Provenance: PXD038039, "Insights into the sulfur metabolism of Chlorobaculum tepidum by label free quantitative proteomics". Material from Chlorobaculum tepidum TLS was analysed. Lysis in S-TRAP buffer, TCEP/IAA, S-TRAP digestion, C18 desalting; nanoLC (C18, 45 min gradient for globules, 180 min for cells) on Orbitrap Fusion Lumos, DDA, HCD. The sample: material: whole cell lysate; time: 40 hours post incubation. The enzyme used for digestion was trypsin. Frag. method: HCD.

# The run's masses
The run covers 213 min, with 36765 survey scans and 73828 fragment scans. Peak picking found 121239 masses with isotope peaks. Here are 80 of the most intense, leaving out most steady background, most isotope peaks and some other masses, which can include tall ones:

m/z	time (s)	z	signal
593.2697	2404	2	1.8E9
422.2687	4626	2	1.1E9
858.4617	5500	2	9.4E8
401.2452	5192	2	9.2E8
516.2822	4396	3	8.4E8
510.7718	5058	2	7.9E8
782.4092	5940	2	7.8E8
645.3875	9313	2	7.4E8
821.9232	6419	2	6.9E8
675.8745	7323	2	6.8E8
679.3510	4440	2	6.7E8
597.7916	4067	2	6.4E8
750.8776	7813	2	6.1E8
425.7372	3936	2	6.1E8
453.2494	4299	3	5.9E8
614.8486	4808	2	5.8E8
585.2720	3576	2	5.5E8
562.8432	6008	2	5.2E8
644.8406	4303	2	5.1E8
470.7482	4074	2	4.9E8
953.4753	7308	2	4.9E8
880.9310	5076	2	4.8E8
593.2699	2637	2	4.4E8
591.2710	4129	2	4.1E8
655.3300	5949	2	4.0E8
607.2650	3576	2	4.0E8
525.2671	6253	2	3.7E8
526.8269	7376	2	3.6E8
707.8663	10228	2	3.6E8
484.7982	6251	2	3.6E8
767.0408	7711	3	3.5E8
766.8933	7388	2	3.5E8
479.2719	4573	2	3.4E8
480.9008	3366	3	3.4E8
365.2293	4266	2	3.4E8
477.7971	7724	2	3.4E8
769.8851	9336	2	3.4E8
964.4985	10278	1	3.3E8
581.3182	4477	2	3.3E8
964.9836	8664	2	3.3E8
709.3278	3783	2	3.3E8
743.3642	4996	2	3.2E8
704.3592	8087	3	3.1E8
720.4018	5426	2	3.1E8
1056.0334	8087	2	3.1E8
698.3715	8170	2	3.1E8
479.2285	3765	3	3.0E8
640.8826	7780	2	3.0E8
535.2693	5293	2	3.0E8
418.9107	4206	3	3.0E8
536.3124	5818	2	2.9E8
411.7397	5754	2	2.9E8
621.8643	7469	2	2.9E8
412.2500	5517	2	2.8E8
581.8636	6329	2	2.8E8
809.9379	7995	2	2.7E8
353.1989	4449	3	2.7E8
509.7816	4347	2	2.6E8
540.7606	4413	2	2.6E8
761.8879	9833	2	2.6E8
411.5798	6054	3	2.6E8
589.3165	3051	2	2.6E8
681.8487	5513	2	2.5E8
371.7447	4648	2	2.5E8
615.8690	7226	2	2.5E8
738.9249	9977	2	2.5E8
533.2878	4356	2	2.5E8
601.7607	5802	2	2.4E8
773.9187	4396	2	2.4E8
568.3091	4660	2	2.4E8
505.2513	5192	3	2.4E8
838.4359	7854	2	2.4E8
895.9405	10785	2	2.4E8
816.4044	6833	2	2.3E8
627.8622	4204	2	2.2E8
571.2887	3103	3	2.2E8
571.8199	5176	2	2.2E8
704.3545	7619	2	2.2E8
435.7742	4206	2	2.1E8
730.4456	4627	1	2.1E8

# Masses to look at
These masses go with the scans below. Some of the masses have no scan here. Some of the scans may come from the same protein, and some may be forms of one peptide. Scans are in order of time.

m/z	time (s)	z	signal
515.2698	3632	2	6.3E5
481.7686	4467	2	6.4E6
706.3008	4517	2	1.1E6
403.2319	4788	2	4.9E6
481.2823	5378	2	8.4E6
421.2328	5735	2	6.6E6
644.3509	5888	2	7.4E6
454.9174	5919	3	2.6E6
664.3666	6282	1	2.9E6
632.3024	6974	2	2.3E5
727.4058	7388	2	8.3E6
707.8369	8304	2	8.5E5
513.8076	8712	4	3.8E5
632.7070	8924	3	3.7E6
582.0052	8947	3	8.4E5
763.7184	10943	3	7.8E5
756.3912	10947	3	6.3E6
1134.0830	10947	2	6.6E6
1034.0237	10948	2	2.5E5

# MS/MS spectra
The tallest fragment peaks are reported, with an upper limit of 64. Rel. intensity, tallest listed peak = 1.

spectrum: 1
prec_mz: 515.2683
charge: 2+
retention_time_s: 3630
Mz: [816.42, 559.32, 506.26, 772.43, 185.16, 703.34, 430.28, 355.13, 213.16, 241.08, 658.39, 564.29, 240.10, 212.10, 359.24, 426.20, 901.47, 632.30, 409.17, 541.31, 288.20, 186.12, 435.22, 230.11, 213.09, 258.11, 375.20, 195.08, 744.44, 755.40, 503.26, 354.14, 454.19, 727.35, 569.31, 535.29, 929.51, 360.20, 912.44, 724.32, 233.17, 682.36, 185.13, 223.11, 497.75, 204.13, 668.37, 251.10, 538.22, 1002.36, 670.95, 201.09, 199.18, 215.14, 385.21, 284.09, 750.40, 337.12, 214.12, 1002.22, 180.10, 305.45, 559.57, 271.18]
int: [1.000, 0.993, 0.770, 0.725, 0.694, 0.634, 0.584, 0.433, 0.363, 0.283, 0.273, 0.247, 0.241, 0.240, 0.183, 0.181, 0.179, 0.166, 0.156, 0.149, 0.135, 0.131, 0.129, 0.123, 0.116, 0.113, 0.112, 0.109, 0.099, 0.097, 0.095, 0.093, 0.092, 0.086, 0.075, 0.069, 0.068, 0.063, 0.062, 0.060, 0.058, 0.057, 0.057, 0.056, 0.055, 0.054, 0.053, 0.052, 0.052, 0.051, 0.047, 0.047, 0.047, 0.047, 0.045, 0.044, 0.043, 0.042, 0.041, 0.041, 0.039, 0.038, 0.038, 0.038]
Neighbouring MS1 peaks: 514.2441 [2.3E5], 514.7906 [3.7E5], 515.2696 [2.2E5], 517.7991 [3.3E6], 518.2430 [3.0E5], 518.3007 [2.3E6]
Potential peptides:
1) QENVEAALR (0.99)
Fragment assignments:
559.32,y5
506.26,p-H2O^2
772.43,y7
430.28,y4
355.13,b3-NH3
241.08,b2-NH3
658.39,y6
240.10,b2-H2O
359.24,y3
901.47,y8
541.31,y5-H2O
288.20,y2
186.12,int(NV-CO)
230.11,a2
258.11,b2
755.40,y7-NH3
354.14,b3-H2O
454.19,b4-NH3
724.32,b7-H2O
185.13,int(AL)
201.09,int(EA)
385.21,int(EAAL)
214.12,int(NV)
271.18,y2-NH3
Probably co-isolated: VIIAEQAER/2 at m/z 514.79, with b2 213.16, y3 375.20, y4 503.26, y5 632.30, y6 703.34, y7 816.42, y8 929.51

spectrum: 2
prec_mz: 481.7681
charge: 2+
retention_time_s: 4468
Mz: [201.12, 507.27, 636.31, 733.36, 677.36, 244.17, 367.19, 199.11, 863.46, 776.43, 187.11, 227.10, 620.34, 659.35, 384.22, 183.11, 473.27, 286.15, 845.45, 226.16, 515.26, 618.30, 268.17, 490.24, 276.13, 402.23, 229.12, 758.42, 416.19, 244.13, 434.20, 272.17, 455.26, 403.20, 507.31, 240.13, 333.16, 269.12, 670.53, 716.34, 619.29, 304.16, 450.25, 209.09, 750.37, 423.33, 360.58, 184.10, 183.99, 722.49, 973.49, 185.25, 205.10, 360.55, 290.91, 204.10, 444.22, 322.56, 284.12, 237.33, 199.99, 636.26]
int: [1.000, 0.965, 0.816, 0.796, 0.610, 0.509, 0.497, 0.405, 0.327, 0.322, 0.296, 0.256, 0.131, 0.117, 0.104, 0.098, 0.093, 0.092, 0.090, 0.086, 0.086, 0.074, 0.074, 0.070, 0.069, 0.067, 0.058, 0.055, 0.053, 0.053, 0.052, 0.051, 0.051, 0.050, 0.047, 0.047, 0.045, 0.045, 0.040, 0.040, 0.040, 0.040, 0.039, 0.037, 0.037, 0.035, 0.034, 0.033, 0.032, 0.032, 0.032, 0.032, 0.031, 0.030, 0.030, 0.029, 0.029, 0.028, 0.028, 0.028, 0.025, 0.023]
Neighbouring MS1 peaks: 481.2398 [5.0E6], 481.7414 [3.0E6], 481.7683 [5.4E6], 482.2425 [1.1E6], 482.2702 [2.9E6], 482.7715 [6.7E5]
Potential peptides:
1) VSVGFAGTPK (0.99)
Fragment assignments:
677.36,y7
244.17,y2
863.46,y9
776.43,y8
187.11,b2
620.34,y6
659.35,y7-H2O
384.22,y4-H2O
473.27,y5
845.45,y9-H2O
226.16,y2-H2O
268.17,b3-H2O
276.13,int(GFA)
402.23,y4
758.42,y8-H2O
244.13,int(SVG)
455.26,y5-H2O
333.16,int(GFAG)
304.16,int(VGF)
Probably co-isolated: DLPEGFQR/2 at m/z 481.24, with b2 229.12, y3 450.25, y4 507.27, y5 636.31, y6 733.36

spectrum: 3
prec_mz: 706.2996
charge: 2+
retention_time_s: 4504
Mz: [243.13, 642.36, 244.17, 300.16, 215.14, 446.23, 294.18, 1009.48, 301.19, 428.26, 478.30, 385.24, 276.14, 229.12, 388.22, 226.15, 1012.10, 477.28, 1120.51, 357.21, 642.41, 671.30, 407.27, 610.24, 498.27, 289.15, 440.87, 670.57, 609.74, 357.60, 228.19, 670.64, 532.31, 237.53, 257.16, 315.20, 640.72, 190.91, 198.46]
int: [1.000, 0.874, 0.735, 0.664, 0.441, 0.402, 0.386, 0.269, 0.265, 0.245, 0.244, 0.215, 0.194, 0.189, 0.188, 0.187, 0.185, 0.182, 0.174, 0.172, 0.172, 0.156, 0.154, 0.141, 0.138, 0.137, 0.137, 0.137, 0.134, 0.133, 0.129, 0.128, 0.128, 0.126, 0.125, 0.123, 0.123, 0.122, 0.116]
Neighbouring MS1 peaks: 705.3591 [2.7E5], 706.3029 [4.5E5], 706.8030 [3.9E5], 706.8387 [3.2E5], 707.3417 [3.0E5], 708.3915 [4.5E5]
Potential peptides: unassigned

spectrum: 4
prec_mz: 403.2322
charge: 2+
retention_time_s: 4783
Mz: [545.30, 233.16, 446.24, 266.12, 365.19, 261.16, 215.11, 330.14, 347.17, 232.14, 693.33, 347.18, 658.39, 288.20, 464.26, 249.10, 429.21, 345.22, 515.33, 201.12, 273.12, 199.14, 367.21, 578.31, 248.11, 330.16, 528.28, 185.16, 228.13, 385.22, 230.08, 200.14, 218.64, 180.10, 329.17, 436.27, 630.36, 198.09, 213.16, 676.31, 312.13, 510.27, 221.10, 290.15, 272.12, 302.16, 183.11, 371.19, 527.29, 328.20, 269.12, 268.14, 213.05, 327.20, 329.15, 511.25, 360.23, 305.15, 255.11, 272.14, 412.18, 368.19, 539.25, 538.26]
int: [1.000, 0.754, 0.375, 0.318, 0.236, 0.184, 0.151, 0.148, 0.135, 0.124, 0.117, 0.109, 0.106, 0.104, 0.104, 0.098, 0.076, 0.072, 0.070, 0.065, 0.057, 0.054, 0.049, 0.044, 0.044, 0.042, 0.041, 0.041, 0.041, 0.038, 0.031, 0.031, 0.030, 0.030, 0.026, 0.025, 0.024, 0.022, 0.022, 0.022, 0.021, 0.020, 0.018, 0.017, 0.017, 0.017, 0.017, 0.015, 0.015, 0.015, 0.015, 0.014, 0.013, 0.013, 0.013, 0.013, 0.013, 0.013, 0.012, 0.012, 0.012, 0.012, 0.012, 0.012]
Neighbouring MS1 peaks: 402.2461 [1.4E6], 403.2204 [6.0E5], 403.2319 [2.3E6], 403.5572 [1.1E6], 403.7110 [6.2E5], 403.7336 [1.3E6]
Potential peptides:
1) FIVVGDR (0.99)
Fragment assignments:
545.30,y5
233.16,a2
446.24,y4
261.16,b2
330.14,y3-NH3
347.17,y3
658.39,y6
429.21,y4-NH3
273.12,y2-NH3
199.14,int(VV)
528.28,y5-NH3
185.16,int(IV-CO)
213.16,int(IV)
290.15,y2
272.12,int(VGD)
371.19,int(VVGD)
527.29,y5-H2O
360.23,b3
272.14,y2-H2O

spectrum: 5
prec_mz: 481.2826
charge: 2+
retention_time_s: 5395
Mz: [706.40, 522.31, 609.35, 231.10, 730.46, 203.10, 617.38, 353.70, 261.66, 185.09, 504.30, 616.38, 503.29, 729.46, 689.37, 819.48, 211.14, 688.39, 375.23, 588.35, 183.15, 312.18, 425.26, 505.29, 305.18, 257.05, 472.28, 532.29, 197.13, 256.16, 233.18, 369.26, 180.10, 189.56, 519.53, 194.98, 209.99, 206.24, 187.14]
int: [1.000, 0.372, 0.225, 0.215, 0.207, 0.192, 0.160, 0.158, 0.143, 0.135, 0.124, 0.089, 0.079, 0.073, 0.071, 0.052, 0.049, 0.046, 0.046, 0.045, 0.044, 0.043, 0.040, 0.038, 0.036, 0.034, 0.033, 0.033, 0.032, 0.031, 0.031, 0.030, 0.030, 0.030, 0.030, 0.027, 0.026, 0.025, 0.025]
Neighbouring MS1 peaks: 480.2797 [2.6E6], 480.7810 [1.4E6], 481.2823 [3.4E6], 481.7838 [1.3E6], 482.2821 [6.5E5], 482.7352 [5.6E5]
Potential peptides:
1) AIAREFVR (0.50)
Fragment assignments:
706.40,y5
353.70,y5^2
689.37,y5-NH3
688.39,b6
472.28,p-H2O^2
532.29,y4-H2O
256.16,b3

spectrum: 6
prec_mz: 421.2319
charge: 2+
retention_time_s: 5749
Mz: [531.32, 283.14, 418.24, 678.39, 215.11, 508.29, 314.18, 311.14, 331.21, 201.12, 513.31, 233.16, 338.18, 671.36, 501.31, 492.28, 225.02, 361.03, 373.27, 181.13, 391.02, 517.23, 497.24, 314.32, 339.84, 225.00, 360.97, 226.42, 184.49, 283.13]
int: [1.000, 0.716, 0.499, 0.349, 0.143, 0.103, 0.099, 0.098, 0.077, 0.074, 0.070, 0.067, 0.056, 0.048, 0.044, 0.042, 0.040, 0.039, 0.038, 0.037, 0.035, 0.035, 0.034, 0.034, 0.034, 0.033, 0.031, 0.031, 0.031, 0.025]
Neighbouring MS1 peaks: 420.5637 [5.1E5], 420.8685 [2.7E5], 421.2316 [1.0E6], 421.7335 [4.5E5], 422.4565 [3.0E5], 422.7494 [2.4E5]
Potential peptides:
1) YFLSVGR (0.99)
Fragment assignments:
531.32,y5
283.14,a2
418.24,y4
678.39,y6
215.11,y2-NH3
314.18,y3-NH3
311.14,b2
331.21,y3
201.12,int(LS)
513.31,y5-H2O

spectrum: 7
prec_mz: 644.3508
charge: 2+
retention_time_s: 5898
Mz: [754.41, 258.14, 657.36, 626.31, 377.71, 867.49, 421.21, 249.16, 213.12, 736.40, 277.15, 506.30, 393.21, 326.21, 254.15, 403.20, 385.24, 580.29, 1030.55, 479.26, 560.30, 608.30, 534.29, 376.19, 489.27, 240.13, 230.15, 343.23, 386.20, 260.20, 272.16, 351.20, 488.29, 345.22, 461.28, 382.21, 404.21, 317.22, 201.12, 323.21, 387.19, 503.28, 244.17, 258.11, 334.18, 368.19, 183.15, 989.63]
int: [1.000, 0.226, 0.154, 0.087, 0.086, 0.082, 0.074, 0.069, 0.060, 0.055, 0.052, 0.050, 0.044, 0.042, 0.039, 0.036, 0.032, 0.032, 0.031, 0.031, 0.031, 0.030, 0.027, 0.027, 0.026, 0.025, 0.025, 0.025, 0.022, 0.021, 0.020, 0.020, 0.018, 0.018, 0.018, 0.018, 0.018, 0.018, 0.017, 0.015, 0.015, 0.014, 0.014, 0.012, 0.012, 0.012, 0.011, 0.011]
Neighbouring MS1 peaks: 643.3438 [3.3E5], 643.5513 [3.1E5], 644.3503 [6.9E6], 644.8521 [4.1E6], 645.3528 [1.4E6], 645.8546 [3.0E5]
Potential peptides:
1) SGIYLPPGVQEK (0.99)
Fragment assignments:
754.41,y7
258.14,b3
657.36,y6
377.71,y7^2
867.49,y8
421.21,b4
249.16,int(IY-CO)
736.40,y7-H2O
277.15,int(IY)
506.30,a5
393.21,a4
254.15,int(PGV)
403.20,b4-H2O
1030.55,y9
479.26,int(PPGVQ)
560.30,y5
608.30,int(PPGVQE)
534.29,b5
240.13,b3-H2O
230.15,a3
386.20,y3-H2O
351.20,int(PPGV)
382.21,int(PGVQ)
404.21,y3
387.19,y3-NH3
503.28,y4
258.11,int(QE)
334.18,int(GIY)

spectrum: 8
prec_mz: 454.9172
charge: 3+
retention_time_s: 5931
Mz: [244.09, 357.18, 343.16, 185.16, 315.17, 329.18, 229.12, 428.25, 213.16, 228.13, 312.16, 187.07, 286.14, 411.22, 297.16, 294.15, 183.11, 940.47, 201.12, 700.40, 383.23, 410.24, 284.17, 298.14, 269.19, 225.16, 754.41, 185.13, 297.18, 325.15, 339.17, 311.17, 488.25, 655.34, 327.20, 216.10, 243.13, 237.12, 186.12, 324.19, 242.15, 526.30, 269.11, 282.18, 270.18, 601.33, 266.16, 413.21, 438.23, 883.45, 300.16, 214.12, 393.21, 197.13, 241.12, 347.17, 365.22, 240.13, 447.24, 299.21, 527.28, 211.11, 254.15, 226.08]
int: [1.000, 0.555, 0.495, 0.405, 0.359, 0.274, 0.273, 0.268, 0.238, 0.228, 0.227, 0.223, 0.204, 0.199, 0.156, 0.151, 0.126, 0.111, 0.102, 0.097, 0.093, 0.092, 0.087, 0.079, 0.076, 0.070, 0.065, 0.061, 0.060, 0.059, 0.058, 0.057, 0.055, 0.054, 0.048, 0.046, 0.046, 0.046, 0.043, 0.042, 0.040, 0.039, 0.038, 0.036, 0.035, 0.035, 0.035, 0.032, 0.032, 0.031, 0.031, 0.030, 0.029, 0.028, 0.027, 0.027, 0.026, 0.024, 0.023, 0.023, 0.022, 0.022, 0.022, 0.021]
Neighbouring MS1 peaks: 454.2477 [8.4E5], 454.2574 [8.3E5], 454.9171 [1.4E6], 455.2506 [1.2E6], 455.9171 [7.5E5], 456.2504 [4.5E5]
Potential peptides:
1) NVTDKFIVVGDR (0.75)
Fragment assignments:
315.17,b3
297.16,b3-H2O
298.14,b3-NH3
186.12,a2
214.12,b2
347.17,y3
527.28,y5-H2O
Probably co-isolated: ALGALGEVEIEHK/3 at m/z 455.92, with b2 185.13, b3 242.15, y2 284.17, y3 413.21, y4 526.30, y5 655.34, y6 754.41, y7 883.45, y8 940.47

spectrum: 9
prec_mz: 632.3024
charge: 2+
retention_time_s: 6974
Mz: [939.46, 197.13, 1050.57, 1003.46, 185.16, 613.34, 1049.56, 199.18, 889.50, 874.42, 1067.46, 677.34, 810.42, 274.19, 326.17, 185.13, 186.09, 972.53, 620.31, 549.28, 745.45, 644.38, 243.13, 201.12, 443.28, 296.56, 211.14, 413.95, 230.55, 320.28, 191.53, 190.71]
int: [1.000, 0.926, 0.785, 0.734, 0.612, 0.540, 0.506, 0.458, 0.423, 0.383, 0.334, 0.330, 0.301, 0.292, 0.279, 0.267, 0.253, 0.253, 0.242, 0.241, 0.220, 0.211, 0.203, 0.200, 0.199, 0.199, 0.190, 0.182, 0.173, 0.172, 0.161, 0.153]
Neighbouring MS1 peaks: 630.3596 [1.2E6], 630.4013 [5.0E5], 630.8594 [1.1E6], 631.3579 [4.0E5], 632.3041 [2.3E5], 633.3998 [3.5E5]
Potential peptides: none found

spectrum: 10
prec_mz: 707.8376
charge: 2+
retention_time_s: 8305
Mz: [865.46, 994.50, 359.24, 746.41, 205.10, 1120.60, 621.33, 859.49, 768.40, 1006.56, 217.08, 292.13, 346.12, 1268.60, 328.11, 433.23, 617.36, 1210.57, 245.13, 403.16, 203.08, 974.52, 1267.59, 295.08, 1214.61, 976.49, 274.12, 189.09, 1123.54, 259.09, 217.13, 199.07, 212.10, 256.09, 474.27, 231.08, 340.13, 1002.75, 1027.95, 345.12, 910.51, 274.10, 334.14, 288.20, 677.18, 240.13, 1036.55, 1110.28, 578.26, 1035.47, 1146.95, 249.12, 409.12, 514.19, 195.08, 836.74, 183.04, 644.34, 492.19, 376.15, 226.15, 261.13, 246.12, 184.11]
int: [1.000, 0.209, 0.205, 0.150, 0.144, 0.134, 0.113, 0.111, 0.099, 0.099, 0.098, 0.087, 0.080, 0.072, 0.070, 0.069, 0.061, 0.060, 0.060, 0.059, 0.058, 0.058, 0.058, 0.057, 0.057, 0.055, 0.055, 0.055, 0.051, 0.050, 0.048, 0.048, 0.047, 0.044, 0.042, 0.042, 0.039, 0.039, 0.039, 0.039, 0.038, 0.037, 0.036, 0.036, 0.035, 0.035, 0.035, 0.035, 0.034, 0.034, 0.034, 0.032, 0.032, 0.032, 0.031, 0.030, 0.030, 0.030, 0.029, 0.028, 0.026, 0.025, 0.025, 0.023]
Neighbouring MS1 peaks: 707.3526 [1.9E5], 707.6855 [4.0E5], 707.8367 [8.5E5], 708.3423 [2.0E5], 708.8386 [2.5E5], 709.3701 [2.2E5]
Potential peptides:
1) FGSEEPFFDAIR (0.99)
Fragment assignments:
865.46,y7
994.50,y8
359.24,y3
205.10,b2
621.33,y5
768.40,y6
217.08,int(SE)
292.13,b3
346.12,int(SEE)
1268.60,y11 iso1
328.11,int(SEE-H2O)
433.23,y7^2
1210.57,y10
245.13,int(PF)
403.16,b4-H2O
1267.59,y11
976.49,y8-H2O
274.12,b3-H2O
189.09,int(SE-CO)
1123.54,y9
259.09,int(EE)
217.13,int(PF-CO)
199.07,int(SE-H2O)
256.09,int(GSE-H2O)
474.27,y4
274.10,int(GSE)
334.14,int(FDA)
288.20,y2
578.26,int(PFFDA)

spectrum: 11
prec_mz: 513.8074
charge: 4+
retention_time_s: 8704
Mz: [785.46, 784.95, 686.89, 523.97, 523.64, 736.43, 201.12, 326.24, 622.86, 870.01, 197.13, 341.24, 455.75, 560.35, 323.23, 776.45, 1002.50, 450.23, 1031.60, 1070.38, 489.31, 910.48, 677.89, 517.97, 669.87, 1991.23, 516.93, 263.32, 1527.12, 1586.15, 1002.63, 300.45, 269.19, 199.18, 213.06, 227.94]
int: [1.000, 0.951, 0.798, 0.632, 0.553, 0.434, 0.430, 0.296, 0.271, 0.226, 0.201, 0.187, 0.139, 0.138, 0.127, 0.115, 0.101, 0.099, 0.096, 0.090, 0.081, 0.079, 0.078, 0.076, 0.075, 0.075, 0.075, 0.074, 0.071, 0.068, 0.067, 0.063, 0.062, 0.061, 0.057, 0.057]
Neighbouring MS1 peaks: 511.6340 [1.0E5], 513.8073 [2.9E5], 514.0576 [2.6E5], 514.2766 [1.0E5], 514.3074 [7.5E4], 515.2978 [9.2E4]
Potential peptides:
1) SLLGLPVQGRPAGFVASVKR (0.90)
Fragment assignments:
785.46,y15^2 iso1
784.95,y15^2
686.89,y13^2
523.97,y15^3 iso1
523.64,y15^3
736.43,y14^2
201.12,b2
622.86,y12^2
870.01,y17^2
197.13,int(PV)
560.35,y5
1031.60,y10
489.31,y4
677.89,y13-H2O^2

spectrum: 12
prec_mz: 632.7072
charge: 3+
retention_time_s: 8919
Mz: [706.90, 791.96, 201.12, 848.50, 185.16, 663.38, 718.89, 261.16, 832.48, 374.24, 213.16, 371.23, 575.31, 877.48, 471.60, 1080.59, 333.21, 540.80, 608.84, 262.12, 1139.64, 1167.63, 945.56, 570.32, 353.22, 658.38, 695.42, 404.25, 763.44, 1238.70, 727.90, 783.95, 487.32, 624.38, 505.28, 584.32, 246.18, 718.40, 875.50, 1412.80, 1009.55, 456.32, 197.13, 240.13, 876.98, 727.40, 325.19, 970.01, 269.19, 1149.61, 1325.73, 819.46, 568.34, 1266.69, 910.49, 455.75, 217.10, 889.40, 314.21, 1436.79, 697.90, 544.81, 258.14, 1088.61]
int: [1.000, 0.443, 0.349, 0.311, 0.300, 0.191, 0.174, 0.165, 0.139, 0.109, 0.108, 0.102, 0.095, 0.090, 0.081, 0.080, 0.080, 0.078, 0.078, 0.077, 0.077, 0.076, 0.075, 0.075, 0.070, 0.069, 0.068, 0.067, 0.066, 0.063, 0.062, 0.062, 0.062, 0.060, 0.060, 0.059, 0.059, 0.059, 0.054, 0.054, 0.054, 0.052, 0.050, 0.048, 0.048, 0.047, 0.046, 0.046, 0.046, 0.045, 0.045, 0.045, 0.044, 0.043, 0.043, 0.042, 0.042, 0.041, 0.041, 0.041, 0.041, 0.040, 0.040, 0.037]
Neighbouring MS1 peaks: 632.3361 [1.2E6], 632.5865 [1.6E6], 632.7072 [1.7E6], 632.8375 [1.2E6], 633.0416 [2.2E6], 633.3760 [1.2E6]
Relative to scan 11, the neutral mass is about 156.10 Da lighter. Recurring here: scan 11's b2. Shifted by that mass, divided by the ion's charge: that scan's y4 to 333.21 (y3 here), y5 to 404.25 (y4 here), y10 to 875.50 (y9 here), y12^2 to 544.81 (y11^2 here), y13^2 to 608.84 (y12^2 here).
Potential peptides:
1) SLLGLPVQGRPAGFVASVK (0.99)
Fragment assignments:
706.90,y14^2
791.96,y16^2
201.12,b2
848.50,y17^2
371.23,b4
333.21,y3
608.84,y12^2
353.22,b4-H2O
658.38,y13^2
404.25,y4
763.44,y15^2
246.18,y2
875.50,y9
1412.80,y14
197.13,int(PV)
240.13,int(VAS-H2O)
325.19,int(PVQ)
314.21,b3
697.90,y14-H2O^2
544.81,y11^2
258.14,int(VAS)
1088.61,y11
Probably co-isolated: LVFNNGEDALQSVGHIHAHLIGGK/4 at m/z 632.33, with b2 213.16, y3 261.16, y4 374.24, y5 487.32, y6 624.38, y7 695.42, y8 832.48, b8 889.40, y9 945.56, y11 1139.64, y13 1325.73

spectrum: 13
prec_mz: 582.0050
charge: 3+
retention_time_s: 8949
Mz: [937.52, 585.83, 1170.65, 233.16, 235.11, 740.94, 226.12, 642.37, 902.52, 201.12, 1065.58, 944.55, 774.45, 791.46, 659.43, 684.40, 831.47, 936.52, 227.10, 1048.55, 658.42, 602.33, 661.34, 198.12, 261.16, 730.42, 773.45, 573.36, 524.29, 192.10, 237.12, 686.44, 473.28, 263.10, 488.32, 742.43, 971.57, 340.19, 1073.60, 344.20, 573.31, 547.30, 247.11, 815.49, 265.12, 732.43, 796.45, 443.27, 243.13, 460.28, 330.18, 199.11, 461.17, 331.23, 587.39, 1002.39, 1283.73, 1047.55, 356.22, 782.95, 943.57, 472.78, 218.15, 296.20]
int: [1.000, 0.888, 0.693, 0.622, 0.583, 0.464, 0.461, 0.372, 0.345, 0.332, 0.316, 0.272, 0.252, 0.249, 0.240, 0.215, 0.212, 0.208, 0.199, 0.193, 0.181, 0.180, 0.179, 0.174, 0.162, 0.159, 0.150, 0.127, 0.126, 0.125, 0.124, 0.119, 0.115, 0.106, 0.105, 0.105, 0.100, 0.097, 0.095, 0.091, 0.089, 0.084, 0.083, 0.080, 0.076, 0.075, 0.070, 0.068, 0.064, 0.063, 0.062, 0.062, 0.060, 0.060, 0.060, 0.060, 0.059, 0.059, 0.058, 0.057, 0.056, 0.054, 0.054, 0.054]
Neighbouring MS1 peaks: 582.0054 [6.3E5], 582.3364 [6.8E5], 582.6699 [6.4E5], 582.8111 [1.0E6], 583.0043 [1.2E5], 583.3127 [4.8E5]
Potential peptides:
1) LFTVLPELTKEQLGR (0.99)
Fragment assignments:
585.83,y10^2
1170.65,y10
233.16,a2
642.37,y11^2
944.55,y8
831.47,y7
602.33,y5
261.16,b2
730.42,y6
473.28,y4
742.43,y13^2
340.19,int(LPE)
1073.60,y9
344.20,b3-H2O
443.27,b4-H2O
1283.73,y11
472.78,y8^2

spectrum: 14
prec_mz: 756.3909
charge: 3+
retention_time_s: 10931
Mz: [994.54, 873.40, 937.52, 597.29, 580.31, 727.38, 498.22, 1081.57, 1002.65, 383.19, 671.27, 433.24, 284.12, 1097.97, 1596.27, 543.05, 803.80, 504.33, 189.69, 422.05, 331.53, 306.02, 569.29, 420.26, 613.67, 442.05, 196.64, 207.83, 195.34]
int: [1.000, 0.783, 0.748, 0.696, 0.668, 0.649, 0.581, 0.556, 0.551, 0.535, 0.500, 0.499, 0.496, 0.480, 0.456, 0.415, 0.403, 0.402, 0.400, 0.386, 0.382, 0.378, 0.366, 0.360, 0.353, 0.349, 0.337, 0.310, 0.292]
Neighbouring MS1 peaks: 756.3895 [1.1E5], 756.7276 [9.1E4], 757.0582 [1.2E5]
Potential peptides:
1) SIPEGVDVFEISGPLFFGAASK (0.90)
Fragment assignments:
994.54,y10
937.52,y9
597.29,int(PEGVDV)
580.31,y6
727.38,y7
498.22,int(PEGVD)
1081.57,y11
383.19,int(PEGV)
433.24,y5
284.12,int(PEG)

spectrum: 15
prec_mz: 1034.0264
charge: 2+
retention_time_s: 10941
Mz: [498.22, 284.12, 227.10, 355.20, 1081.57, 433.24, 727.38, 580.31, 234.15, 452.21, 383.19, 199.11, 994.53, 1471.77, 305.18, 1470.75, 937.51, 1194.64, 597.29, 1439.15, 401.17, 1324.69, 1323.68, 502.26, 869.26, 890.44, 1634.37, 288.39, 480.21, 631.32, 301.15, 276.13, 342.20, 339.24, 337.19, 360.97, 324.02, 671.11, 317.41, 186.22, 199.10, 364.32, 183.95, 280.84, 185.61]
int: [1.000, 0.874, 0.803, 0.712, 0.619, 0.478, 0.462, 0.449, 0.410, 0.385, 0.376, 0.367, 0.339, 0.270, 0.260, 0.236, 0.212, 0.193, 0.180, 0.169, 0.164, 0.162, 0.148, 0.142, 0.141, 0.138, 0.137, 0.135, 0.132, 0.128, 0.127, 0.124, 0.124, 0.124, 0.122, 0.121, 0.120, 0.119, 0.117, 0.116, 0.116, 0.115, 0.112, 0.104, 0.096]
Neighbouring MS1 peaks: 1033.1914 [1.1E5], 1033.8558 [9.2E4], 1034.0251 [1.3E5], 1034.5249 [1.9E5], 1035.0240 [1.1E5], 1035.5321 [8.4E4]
Compared with scan 14, this peptide measures about 200.11 Da lighter. The two peak together, so the shorter may have broken off the longer in the ion source. Shared peaks include scan 14's y5, y6, y7, y9, y10 and y11.
Potential peptides:
1) PEGVDVFEISGPLFFGAASK (0.99)
Fragment assignments:
498.22,b5
284.12,b3
227.10,b2
355.20,a4
1081.57,y11
433.24,y5
727.38,y7
580.31,y6
234.15,y2
383.19,b4
199.11,a2
994.53,y10
305.18,y3
1470.75,y14
937.51,y9
1194.64,y12
597.29,b6
401.17,int(EGVD)
480.21,b5-H2O
276.13,int(FGA)

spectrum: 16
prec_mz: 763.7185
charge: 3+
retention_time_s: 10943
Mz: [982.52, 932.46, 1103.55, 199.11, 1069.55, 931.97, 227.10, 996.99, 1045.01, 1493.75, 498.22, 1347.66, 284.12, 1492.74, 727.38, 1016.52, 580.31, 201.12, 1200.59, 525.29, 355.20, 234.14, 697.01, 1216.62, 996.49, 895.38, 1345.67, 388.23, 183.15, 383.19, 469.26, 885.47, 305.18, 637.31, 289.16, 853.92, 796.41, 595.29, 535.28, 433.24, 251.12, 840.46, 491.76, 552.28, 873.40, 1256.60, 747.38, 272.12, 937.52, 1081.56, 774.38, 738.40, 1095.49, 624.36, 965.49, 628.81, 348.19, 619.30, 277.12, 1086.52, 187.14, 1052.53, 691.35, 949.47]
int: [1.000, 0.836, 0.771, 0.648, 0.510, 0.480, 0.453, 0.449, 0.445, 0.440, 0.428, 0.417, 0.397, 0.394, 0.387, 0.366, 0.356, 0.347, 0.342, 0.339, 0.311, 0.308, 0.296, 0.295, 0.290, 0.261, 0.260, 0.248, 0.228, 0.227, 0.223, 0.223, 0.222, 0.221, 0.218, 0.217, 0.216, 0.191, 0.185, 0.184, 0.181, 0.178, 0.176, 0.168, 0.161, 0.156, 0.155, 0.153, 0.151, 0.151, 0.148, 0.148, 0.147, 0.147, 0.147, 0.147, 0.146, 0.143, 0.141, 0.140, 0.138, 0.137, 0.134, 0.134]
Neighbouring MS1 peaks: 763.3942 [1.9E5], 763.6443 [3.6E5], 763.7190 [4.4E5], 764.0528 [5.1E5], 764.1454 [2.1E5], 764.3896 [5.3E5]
Potential peptides: none found

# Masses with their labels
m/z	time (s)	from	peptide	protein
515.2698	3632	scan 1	QENVEAALR	Oxidoreductase, short chain dehydrogenase/reductase family (Q8KBL5)
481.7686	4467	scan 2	VSVGFAGTPK	Adenylate cyclase (Q8KDJ1)
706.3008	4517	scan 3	unlabelled	-
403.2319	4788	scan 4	FIVVGDR	groES-2
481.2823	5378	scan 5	AIAREFVR (only a guess)	Oxidoreductase, short chain dehydrogenase/reductase family (Q8KBL5), if the peptide is right
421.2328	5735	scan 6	YFLSVGR	Oxidoreductase, short chain dehydrogenase/reductase family (Q8KBL5)
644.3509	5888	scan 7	SGIYLPPGVQEK	groES-2
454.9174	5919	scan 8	NVTDKFIVVGDR (uncertain)	groES-2, if the peptide is right
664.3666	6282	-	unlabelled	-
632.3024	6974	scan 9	unlabelled	-
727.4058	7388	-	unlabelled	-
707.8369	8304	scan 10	FGSEEPFFDAIR	Adenylate cyclase (Q8KDJ1)
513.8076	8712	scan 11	SLLGLPVQGRPAGFVASVKR	Sulfate transporter family protein (Q8KEH5)
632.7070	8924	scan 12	SLLGLPVQGRPAGFVASVK	Sulfate transporter family protein (Q8KEH5)
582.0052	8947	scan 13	LFTVLPELTKEQLGR	Sulfate transporter family protein (Q8KEH5)
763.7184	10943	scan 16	unlabelled	-
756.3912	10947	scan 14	SIPEGVDVFEISGPLFFGAASK	Sulfate transporter family protein (Q8KEH5)
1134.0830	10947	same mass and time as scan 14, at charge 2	SIPEGVDVFEISGPLFFGAASK	Sulfate transporter family protein (Q8KEH5)
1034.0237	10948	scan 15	PEGVDVFEISGPLFFGAASK	Sulfate transporter family protein (Q8KEH5)

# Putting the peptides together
- Scans 1 and 6: 2 peptides of Oxidoreductase, short chain dehydrogenase/reductase family (CT1771, Q8KBL5). These scans cover residues 40-48 and 127-133 of its 274 residues. Scan 5 may belong here too.
- Scans 2 and 10: 2 peptides of Adenylate cyclase (CT1059, Q8KDJ1). These scans cover residues 124-135 and 159-168 of its 288 residues.
- Scans 4 and 7: 2 peptides of Chaperonin, 10 kDa (groES-2, Q8KEW3). These scans cover residues 13-19 and 33-44 of its 131 residues. Scan 8 may belong here too.
- Scans 11, 12, 13, 14 and 15: 5 peptides of Sulfate transporter family protein (CT0714, Q8KEH5). These scans cover residues 44-58, 476-497 and 584-603 of its 618 residues.